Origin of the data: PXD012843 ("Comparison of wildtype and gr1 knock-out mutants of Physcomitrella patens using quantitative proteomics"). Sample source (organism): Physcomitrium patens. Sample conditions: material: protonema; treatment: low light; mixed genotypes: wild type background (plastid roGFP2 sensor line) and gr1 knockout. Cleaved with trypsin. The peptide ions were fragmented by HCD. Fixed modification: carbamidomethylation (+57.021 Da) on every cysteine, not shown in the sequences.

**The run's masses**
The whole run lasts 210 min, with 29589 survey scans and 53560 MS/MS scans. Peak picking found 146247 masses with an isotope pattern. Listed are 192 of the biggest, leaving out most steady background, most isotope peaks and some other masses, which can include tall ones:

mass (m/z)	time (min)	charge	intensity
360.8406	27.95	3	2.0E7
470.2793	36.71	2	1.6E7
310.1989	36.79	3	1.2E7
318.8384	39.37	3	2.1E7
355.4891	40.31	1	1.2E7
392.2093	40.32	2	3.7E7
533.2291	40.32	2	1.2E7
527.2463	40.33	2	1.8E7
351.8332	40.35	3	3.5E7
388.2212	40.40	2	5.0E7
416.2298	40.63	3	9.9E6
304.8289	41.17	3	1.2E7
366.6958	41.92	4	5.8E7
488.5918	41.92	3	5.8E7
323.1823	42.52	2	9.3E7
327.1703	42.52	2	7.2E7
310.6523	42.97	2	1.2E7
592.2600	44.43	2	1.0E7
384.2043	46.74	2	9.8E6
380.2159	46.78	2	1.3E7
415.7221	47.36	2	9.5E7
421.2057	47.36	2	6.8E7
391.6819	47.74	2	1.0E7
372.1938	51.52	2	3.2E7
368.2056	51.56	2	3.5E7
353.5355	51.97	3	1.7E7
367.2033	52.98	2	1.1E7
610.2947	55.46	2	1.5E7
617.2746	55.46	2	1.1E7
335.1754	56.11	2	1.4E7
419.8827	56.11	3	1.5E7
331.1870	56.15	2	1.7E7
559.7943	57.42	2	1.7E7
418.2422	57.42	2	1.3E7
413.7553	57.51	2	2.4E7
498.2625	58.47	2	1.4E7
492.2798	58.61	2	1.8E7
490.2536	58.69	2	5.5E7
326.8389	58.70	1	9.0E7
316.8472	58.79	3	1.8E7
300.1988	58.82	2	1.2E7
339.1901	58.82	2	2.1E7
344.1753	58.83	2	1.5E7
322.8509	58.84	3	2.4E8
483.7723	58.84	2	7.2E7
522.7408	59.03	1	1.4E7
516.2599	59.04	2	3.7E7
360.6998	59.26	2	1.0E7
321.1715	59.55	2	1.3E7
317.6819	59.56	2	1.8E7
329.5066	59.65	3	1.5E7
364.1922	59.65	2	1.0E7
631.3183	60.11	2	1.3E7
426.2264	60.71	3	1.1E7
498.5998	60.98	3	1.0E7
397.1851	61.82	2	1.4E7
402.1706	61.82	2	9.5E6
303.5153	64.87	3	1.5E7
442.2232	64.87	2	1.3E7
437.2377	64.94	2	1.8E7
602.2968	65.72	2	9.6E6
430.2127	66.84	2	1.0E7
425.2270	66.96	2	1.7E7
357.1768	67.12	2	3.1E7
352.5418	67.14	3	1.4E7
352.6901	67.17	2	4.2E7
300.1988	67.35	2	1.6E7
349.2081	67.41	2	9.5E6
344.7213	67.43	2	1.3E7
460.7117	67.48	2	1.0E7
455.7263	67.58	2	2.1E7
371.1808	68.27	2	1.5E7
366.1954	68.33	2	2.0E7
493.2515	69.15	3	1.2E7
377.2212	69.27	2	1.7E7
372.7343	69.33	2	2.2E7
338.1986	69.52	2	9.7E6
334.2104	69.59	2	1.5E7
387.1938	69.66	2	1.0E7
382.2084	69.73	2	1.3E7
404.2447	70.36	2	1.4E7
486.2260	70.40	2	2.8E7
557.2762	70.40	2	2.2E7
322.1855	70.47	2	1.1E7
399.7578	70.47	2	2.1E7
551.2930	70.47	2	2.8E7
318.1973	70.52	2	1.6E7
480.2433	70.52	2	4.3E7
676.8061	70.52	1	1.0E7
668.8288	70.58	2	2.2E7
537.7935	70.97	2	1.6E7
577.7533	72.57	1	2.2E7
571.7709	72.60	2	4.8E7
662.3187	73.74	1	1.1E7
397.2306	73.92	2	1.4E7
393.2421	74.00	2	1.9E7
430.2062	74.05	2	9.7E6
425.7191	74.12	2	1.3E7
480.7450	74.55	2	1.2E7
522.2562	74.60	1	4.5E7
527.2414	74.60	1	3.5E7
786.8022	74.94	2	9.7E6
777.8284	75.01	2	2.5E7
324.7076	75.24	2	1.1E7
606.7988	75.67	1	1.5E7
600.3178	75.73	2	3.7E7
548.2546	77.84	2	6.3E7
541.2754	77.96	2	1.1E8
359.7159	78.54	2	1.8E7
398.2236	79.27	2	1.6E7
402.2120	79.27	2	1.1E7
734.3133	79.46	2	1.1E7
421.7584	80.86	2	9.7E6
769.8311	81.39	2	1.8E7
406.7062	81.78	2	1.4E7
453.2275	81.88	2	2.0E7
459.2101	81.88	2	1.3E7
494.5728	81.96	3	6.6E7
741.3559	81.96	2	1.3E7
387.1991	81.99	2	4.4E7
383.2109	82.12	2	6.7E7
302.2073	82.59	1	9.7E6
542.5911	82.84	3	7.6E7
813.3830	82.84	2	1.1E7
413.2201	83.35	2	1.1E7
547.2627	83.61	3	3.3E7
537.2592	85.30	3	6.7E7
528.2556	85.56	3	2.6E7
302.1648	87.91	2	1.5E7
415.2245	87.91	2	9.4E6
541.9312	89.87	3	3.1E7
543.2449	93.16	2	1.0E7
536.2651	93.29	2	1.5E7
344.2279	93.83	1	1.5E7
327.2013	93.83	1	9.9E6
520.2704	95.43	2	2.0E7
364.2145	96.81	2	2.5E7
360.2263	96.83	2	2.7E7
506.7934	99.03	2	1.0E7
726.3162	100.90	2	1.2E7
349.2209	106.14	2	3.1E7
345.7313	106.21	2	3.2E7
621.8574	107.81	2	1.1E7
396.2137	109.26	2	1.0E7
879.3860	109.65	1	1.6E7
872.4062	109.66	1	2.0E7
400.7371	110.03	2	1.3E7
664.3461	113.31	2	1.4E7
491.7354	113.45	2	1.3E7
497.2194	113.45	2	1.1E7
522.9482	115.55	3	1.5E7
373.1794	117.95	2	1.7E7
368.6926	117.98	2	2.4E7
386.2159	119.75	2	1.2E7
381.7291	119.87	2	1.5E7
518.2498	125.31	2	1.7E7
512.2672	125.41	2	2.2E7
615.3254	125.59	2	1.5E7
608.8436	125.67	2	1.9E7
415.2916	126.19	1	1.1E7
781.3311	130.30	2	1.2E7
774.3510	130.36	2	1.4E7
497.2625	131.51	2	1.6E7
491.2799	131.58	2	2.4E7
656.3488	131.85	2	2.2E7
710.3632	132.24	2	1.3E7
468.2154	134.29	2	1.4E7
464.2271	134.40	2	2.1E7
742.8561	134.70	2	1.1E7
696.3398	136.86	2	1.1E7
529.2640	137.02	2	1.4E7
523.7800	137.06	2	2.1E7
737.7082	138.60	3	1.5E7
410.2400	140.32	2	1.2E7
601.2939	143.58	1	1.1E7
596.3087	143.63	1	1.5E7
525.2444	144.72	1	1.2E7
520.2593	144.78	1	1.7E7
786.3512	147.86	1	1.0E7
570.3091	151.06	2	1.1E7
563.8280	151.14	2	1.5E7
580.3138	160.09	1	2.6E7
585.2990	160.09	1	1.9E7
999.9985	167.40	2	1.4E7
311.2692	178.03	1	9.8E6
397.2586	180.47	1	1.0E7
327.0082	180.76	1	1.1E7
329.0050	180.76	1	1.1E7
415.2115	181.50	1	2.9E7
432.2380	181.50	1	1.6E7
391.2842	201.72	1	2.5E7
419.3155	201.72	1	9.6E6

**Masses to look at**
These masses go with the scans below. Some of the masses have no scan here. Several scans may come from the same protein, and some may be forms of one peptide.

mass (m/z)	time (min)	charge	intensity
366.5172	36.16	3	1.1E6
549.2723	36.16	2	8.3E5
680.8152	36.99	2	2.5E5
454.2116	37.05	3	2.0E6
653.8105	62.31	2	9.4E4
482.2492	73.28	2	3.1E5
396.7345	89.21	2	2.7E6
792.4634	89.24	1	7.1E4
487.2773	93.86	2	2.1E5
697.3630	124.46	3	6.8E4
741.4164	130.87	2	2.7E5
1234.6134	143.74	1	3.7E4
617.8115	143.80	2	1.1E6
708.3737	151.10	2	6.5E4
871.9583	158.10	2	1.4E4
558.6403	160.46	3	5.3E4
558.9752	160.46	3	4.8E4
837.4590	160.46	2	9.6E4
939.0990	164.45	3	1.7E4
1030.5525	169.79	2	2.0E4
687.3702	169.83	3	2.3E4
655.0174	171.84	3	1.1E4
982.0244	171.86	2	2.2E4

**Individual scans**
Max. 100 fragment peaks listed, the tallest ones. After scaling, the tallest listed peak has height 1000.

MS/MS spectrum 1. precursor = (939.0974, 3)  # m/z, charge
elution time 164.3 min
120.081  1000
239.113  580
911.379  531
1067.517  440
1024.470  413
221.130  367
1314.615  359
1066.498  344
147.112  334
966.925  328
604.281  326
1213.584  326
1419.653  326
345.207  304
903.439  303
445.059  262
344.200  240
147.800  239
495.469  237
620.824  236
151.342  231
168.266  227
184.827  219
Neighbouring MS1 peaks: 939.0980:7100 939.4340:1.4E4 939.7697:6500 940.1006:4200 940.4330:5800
Fragment annotation: 120.081 -> F immonium | 147.112 -> y1 | 239.113 -> b2 | 903.439 -> y8 | 911.379 -> b8 | 1024.470 -> b9 | 1066.498 -> y9 | 1314.615 -> y11
Candidates:
1. THPTDPDFLNSEFTFYDEDANLVK [good, 90%]

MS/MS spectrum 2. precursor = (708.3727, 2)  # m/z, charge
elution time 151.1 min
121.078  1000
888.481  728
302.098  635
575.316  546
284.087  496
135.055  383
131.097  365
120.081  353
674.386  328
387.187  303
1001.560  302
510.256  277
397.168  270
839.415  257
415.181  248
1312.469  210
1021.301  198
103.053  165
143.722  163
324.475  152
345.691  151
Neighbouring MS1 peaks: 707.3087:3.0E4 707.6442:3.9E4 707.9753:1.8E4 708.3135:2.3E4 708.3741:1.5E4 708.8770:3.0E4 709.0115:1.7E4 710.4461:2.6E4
Fragment annotation: 284.087 -> b3-18 | 302.098 -> b3 | 387.187 -> a4 | 397.168 -> b4-18 | 415.181 -> b4 | 510.256 -> b5-18 | 575.316 -> y6 | 674.386 -> y7 | 888.481 -> y9 | 1001.560 -> y10
Candidates:
1. EGDLIDVVGNSIGK [good, 90%]

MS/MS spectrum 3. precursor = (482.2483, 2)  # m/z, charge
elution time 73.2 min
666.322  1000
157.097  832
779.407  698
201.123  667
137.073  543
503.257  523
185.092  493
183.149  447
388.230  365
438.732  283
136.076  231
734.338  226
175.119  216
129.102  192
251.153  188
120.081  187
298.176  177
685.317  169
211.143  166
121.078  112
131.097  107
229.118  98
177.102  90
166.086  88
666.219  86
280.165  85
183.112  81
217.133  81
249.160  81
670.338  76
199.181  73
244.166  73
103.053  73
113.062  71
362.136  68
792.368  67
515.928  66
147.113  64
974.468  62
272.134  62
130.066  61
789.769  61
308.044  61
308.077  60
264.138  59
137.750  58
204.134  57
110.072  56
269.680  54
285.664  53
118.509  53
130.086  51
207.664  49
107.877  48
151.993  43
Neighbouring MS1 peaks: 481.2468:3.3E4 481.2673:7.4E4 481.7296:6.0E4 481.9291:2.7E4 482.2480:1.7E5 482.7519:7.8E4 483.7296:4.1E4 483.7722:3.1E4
Fragment annotation: 136.076 -> Y immonium | 157.097 -> a2 | 175.119 -> y1 | 183.149 -> PL-28 internal | 185.092 -> b2 | 211.143 -> PL internal | 272.134 -> y2-17 | 280.165 -> b3-18 | 298.176 -> b3 | 388.230 -> y3 | 438.732 -> y7^2 | 503.257 -> y4 | 666.322 -> y5 | 779.407 -> y6
Candidates:
1. SPLYDVNR [firm, 99%]

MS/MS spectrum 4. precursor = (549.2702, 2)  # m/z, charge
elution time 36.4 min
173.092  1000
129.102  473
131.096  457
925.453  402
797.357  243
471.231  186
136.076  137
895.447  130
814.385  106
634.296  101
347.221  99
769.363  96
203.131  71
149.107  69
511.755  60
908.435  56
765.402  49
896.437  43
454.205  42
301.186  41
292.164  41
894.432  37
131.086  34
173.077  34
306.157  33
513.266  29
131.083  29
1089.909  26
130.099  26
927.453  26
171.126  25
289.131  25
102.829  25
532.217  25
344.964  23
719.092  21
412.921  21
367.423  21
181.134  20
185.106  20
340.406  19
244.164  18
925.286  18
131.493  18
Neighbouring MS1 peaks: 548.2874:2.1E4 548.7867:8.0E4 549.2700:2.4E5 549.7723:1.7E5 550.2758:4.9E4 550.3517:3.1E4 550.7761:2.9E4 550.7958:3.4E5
Fragment annotation: 136.076 -> Y immonium | 173.092 -> y2 | 292.164 -> YK internal | 301.186 -> y3 | 454.205 -> b4-17 | 471.231 -> b4 | 511.755 -> b8^2 | 634.296 -> b5 | 769.363 -> a6 | 797.357 -> b6 | 908.435 -> b7-17 | 925.453 -> b7
Candidates:
1. RAQDYYKPG [firm, 98%]

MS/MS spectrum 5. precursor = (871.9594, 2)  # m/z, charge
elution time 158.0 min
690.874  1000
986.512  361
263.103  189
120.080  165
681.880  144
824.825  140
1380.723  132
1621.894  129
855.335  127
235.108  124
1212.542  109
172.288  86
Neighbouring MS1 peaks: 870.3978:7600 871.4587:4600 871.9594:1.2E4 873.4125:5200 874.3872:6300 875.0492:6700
Fragment annotation: 120.080 -> F immonium | 235.108 -> a2 | 263.103 -> b2 | 681.880 -> y13-18^2 | 690.874 -> y13^2 | 986.512 -> y9 | 1380.723 -> y13
Candidates:
1. DFVPPTVPEDLNSAIK selected as M+1 [tentative, 60%]
2. none of these [tentative, 40%]

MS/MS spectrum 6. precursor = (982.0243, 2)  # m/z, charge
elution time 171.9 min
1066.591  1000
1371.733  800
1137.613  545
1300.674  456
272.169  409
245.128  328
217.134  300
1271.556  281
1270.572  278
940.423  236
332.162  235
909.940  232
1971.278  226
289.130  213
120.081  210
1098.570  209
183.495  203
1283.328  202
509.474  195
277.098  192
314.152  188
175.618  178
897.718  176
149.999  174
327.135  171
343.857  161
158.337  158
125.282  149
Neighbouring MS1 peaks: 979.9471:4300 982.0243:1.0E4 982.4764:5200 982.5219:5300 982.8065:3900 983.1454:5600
Fragment annotation: 120.081 -> F immonium | 217.134 -> a2 | 245.128 -> b2 | 332.162 -> PFS internal | 1066.591 -> y10 | 1137.613 -> y11 | 1300.674 -> y12 | 1371.733 -> y13
Candidates:
1. FPFSIAYAPTEPVLGPTR [good, 90%]

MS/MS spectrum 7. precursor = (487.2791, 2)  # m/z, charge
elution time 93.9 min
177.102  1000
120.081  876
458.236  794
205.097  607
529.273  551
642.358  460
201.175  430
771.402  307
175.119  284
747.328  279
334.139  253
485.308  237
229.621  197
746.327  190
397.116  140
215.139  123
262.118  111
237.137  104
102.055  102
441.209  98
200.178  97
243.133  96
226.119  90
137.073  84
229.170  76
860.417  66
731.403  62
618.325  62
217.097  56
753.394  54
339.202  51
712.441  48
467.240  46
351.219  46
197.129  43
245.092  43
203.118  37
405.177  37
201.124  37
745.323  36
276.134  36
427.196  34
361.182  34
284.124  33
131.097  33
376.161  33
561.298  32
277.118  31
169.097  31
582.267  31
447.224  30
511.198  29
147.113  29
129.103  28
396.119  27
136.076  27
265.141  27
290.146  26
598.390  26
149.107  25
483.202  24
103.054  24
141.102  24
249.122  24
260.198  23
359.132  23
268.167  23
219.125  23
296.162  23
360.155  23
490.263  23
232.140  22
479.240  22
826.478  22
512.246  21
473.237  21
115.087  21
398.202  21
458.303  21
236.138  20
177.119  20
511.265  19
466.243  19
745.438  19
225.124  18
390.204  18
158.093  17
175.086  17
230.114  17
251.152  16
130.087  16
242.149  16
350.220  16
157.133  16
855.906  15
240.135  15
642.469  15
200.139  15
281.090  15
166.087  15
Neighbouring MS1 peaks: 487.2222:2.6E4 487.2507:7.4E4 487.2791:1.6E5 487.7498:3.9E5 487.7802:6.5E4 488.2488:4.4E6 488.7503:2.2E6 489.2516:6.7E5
Fragment annotation: 120.081 -> F immonium | 129.103 -> y1-18 | 130.087 -> y1-17 | 147.113 -> y1 | 245.092 -> b2-17 | 260.198 -> y2 | 262.118 -> b2 | 359.132 -> b3-17 | 376.161 -> b3 | 485.308 -> y4 | 598.390 -> y5 | 712.441 -> y6 | 826.478 -> y7
Candidates:
1. FNNIPQIK [firm, 99%]

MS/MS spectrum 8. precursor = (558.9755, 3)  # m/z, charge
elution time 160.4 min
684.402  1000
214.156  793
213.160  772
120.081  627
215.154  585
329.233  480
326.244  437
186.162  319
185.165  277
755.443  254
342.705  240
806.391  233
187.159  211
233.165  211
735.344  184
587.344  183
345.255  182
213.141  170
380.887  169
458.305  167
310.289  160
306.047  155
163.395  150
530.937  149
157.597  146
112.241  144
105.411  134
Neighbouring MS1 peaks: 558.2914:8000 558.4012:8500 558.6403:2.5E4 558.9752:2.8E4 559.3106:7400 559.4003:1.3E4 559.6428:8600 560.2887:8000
Fragment annotation: 120.081 -> F immonium | 342.705 -> y6^2 | 458.305 -> y4 | 587.344 -> y5 | 684.402 -> y6 | 735.344 -> b8 | 755.443 -> y7 | 806.391 -> b9
Candidates:
1. FAM[+15.9949]LGAAGAIAPEILGR selected as M+1 [good, 90%]

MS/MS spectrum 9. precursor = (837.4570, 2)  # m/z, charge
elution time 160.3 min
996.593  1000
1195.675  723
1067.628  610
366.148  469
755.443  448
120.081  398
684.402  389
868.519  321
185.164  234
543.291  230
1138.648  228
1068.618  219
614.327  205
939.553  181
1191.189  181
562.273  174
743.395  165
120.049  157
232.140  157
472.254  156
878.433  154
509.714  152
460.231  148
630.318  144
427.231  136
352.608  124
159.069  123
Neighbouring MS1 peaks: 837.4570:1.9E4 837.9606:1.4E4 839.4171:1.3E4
Fragment annotation: 120.081 -> F immonium | 232.140 -> y2 | 366.148 -> b3 | 472.254 -> b5-64 | 543.291 -> b6-64 | 614.327 -> b7-64 | 684.402 -> y6 | 755.443 -> y7 | 868.519 -> y8 | 939.553 -> y9 | 996.593 -> y10 | 1067.628 -> y11 | 1138.648 -> y12 | 1195.675 -> y13
Candidates:
1. FAM[+15.9949]LGAAGAIAPEILGR [firm, 99%]

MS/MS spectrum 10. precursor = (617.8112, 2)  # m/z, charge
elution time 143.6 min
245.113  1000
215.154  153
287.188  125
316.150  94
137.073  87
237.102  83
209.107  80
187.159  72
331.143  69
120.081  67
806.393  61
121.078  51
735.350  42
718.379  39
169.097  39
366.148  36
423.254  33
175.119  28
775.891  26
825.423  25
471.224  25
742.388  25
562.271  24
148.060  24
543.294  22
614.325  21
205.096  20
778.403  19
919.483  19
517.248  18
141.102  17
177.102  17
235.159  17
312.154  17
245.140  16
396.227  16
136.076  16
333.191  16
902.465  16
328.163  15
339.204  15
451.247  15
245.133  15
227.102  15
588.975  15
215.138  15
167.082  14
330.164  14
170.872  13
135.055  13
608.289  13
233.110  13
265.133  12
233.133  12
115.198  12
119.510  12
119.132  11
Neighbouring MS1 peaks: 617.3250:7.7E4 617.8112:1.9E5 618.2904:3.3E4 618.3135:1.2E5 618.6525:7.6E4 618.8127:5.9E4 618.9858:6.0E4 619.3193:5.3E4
Compared with scan 9, this peptide measures about 439.29 Da lighter. Shared peaks include scan 9's b3. Moved by the same mass: scan 9's y6 to 245.113 (y2 here), y7 to 316.150 (y3 here).
Fragment annotation: 120.081 -> F immonium | 141.102 -> AP-28 internal | 148.060 -> y1 | 169.097 -> AP internal | 227.102 -> y2-18 | 245.113 -> y2 | 316.150 -> y3 | 366.148 -> b3 | 543.294 -> b6-64 | 614.325 -> b7-64 | 735.350 -> b8 | 742.388 -> b9-64 | 806.393 -> b9
Candidates:
1. FAM[+15.9949]LGAAGAIAPE [firm, 99%]

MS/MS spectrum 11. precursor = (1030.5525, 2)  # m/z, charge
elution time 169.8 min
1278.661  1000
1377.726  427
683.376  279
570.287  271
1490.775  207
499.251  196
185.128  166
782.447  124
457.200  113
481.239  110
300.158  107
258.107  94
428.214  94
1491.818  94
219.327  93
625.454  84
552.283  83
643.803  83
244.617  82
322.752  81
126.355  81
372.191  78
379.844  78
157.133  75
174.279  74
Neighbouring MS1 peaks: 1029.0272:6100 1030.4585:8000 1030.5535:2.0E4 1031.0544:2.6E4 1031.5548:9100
Fragment annotation: 157.133 -> a2 | 185.128 -> b2 | 258.107 -> ADA internal | 300.158 -> LAD internal | 481.239 -> b6-18 | 499.251 -> b6 | 552.283 -> b7-18 | 570.287 -> b7 | 683.376 -> b8 | 782.447 -> b9 | 1278.661 -> y12 | 1377.726 -> y13
Candidates:
1. ALADAGAIVPTSFEGLEATVK [good, 90%]

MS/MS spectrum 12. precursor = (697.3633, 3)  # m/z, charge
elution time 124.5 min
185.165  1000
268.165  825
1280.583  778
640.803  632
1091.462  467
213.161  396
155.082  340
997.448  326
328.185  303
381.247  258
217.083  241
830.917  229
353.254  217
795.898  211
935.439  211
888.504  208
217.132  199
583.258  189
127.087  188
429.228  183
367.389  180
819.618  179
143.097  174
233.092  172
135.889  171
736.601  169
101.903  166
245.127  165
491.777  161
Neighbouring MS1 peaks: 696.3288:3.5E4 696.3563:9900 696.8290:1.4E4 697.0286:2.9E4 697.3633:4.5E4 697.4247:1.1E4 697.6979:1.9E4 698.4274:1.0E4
Fragment annotation: 127.087 -> PG-28 internal | 155.082 -> PG internal | 185.165 -> a2 | 213.161 -> b2 | 217.083 -> DT internal | 268.165 -> PGL internal | 328.185 -> b3 | 381.247 -> PGLL internal | 429.228 -> b4 | 583.258 -> y10-18^2 | 640.803 -> y11^2 | 830.917 -> y15^2 | 888.504 -> b9-18 | 997.448 -> y8 | 1280.583 -> y11
Candidates:
1. VIDTPGLLPSVADQQHNER selected as M+1 [good, 90%]

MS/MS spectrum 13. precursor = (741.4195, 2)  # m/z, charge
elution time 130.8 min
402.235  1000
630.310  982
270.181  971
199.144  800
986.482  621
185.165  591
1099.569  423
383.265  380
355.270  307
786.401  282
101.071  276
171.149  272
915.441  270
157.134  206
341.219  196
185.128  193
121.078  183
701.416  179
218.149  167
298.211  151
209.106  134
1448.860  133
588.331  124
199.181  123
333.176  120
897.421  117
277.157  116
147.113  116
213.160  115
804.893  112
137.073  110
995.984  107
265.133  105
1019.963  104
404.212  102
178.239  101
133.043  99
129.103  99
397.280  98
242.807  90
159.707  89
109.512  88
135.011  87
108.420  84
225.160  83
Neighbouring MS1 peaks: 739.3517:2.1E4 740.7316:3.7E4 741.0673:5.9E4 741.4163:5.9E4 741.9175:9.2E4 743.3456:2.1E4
Fragment annotation: 129.103 -> y1-18 | 147.113 -> y1 | 157.134 -> AI-28 internal | 171.149 -> a2 | 185.128 -> AI internal | 199.144 -> b2 | 218.149 -> y2 | 270.181 -> b3 | 298.211 -> AII internal | 333.176 -> y3 | 355.270 -> a4 | 383.265 -> b4 | 397.280 -> VAII internal | 404.212 -> y4 | 630.310 -> y6 | 786.401 -> y8 | 897.421 -> y9-18 | 915.441 -> y9 | 986.482 -> y10 | 1099.569 -> y11
Candidates:
1. VVAIIAEGVPEADAK [good, 90%]

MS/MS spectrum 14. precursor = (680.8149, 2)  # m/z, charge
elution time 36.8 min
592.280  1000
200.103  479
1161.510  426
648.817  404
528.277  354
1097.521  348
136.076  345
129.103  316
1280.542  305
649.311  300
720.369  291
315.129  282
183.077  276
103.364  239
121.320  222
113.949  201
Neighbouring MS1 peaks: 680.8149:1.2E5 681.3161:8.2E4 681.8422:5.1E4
Fragment annotation: 129.103 -> y1-18 | 136.076 -> Y immonium | 183.077 -> b2-17 | 200.103 -> b2 | 315.129 -> b3 | 528.277 -> y6-64 | 592.280 -> y6 | 648.817 -> p-64^2 | 720.369 -> y7 | 1097.521 -> y10-64
Candidates:
1. AQDYYKPGSM[+15.9949]GK [good, 90%]

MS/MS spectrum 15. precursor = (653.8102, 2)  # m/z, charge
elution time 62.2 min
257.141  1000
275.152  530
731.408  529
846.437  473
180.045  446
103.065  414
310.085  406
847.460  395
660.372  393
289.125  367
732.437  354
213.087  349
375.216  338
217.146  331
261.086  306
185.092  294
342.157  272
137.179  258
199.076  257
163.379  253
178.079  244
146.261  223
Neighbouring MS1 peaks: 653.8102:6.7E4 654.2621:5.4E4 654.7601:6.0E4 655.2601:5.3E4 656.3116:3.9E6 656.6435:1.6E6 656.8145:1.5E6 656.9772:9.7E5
Fragment annotation: 213.087 -> b2-18 | 660.372 -> y6 | 731.408 -> y7 | 846.437 -> y8
Candidates:
1. ETTEDASVAVER [good, 90%]

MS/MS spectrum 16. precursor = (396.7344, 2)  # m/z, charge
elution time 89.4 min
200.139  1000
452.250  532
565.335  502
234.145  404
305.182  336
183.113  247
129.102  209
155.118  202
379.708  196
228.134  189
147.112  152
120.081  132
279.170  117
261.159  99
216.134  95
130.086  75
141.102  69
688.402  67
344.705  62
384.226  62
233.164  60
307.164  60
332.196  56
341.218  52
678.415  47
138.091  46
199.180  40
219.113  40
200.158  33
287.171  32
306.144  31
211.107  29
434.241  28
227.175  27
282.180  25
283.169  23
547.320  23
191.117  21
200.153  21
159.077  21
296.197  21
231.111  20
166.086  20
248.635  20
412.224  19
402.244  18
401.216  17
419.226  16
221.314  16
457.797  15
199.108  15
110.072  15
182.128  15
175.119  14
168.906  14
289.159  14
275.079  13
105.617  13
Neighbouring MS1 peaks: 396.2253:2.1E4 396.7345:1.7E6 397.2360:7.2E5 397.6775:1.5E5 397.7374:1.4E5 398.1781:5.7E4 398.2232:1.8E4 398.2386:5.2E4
Fragment annotation: 120.081 -> F immonium | 129.102 -> y1-18 | 130.086 -> y1-17 | 147.112 -> y1 | 159.077 -> AS internal | 191.117 -> FA-28 internal | 199.180 -> LI-28 internal | 200.139 -> a2 | 211.107 -> b2-17 | 216.134 -> y2-18 | 219.113 -> FA internal | 227.175 -> LI internal | 228.134 -> b2 | 233.164 -> IF-28 internal | 234.145 -> y2 | 261.159 -> IF internal | 283.169 -> y5^2 | 287.171 -> y3-18 | 305.182 -> y3 | 306.144 -> FAS internal | 332.196 -> IFA internal | 341.218 -> b3 | 419.226 -> IFAS internal | 434.241 -> y4-18 | 452.250 -> y4 | 547.320 -> y5-18 | 565.335 -> y5 | 678.415 -> y6
Candidates:
1. NLIFASK [firm, 99%]

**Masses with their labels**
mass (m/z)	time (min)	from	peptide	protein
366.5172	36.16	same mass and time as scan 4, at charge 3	RAQDYYKPG	Chlorophyll a-b binding protein, chloroplastic (A0A2K1IB10)
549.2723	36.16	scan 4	RAQDYYKPG	Chlorophyll a-b binding protein, chloroplastic (A0A2K1IB10)
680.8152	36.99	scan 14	AQDYYKPGSM[+15.9949]GK	Chlorophyll a-b binding protein, chloroplastic (A0A2K1IB10)
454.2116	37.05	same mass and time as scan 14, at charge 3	AQDYYKPGSM[+15.9949]GK	Chlorophyll a-b binding protein, chloroplastic (A0A2K1IB10)
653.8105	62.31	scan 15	ETTEDASVAVER	AIG1-type G domain-containing protein (A0A2K1JVD6)
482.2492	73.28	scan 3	SPLYDVNR	Tyrosinase copper-binding domain-containing protein (A0A2K1K1L4)
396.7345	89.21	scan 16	NLIFASK	a variant or close relative of Chlorophyll a-b binding protein, chloroplastic (A0A2K1IB10)
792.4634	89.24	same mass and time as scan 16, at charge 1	NLIFASK	a variant or close relative of Chlorophyll a-b binding protein, chloroplastic (A0A2K1IB10)
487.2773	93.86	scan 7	FNNIPQIK	ATP citrate synthase (A9RYG5)
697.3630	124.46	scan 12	VIDTPGLLPSVADQQHNER selected as M+1	AIG1-type G domain-containing protein (A0A2K1JVD6) (or a close relative)
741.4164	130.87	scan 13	VVAIIAEGVPEADAK	ATP citrate synthase (A9RYG5)
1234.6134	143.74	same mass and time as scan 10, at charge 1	FAM[+15.9949]LGAAGAIAPE	Chlorophyll a-b binding protein, chloroplastic (A0A2K1IB10)
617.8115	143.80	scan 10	FAM[+15.9949]LGAAGAIAPE	Chlorophyll a-b binding protein, chloroplastic (A0A2K1IB10)
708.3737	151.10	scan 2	EGDLIDVVGNSIGK	a variant or close relative of Large ribosomal subunit protein uL3c (A0A2K1KHG4)
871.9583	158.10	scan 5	DFVPPTVPEDLNSAIK selected as M+1 (uncertain)	ATP citrate synthase (A9RYG5), if the peptide is right
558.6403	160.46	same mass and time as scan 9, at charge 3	FAM[+15.9949]LGAAGAIAPEILGR	a variant or close relative of Chlorophyll a-b binding protein, chloroplastic (A0A2K1IB10)
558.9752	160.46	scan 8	FAM[+15.9949]LGAAGAIAPEILGR selected as M+1	a variant or close relative of Chlorophyll a-b binding protein, chloroplastic (A0A2K1IB10)
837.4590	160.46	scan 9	FAM[+15.9949]LGAAGAIAPEILGR	a variant or close relative of Chlorophyll a-b binding protein, chloroplastic (A0A2K1IB10)
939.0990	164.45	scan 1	THPTDPDFLNSEFTFYDEDANLVK	Tyrosinase copper-binding domain-containing protein (A0A2K1K1L4)
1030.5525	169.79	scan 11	ALADAGAIVPTSFEGLEATVK	ATP citrate synthase (A9RYG5)
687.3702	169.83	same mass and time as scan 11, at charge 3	ALADAGAIVPTSFEGLEATVK	ATP citrate synthase (A9RYG5)
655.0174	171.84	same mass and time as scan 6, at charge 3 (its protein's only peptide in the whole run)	FPFSIAYAPTEPVLGPTR	Uncharacterized protein (A9SD86) (rests on one peptide)
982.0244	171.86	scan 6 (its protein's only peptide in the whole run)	FPFSIAYAPTEPVLGPTR	Uncharacterized protein (A9SD86) (rests on one peptide)

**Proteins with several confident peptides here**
- Scans 1 and 3: 2 peptides of Tyrosinase copper-binding domain-containing protein (LOC112286873, A0A2K1K1L4). These scans cover residues 202-209 and 338-361 of its 552 residues.
- Scans 4, 8, 9, 10, 14 and 16: 5 peptides of Chlorophyll a-b binding protein, chloroplastic (LOC112278439, A0A2K1IB10) or of its close relatives.
- Scans 7, 11 and 13: 3 peptides of ATP citrate synthase (LOC112286010, A9RYG5). These scans cover residues 106-120, 217-224 and 291-311 of its 610 residues. Scan 5 may belong here too.
- Scans 12 and 15: 2 peptides of AIG1-type G domain-containing protein (LOC112288770, A0A2K1JVD6). These scans cover residues 15-26 and 907-925 of its 1488 residues. 1 of the peptides could also come from a close relative.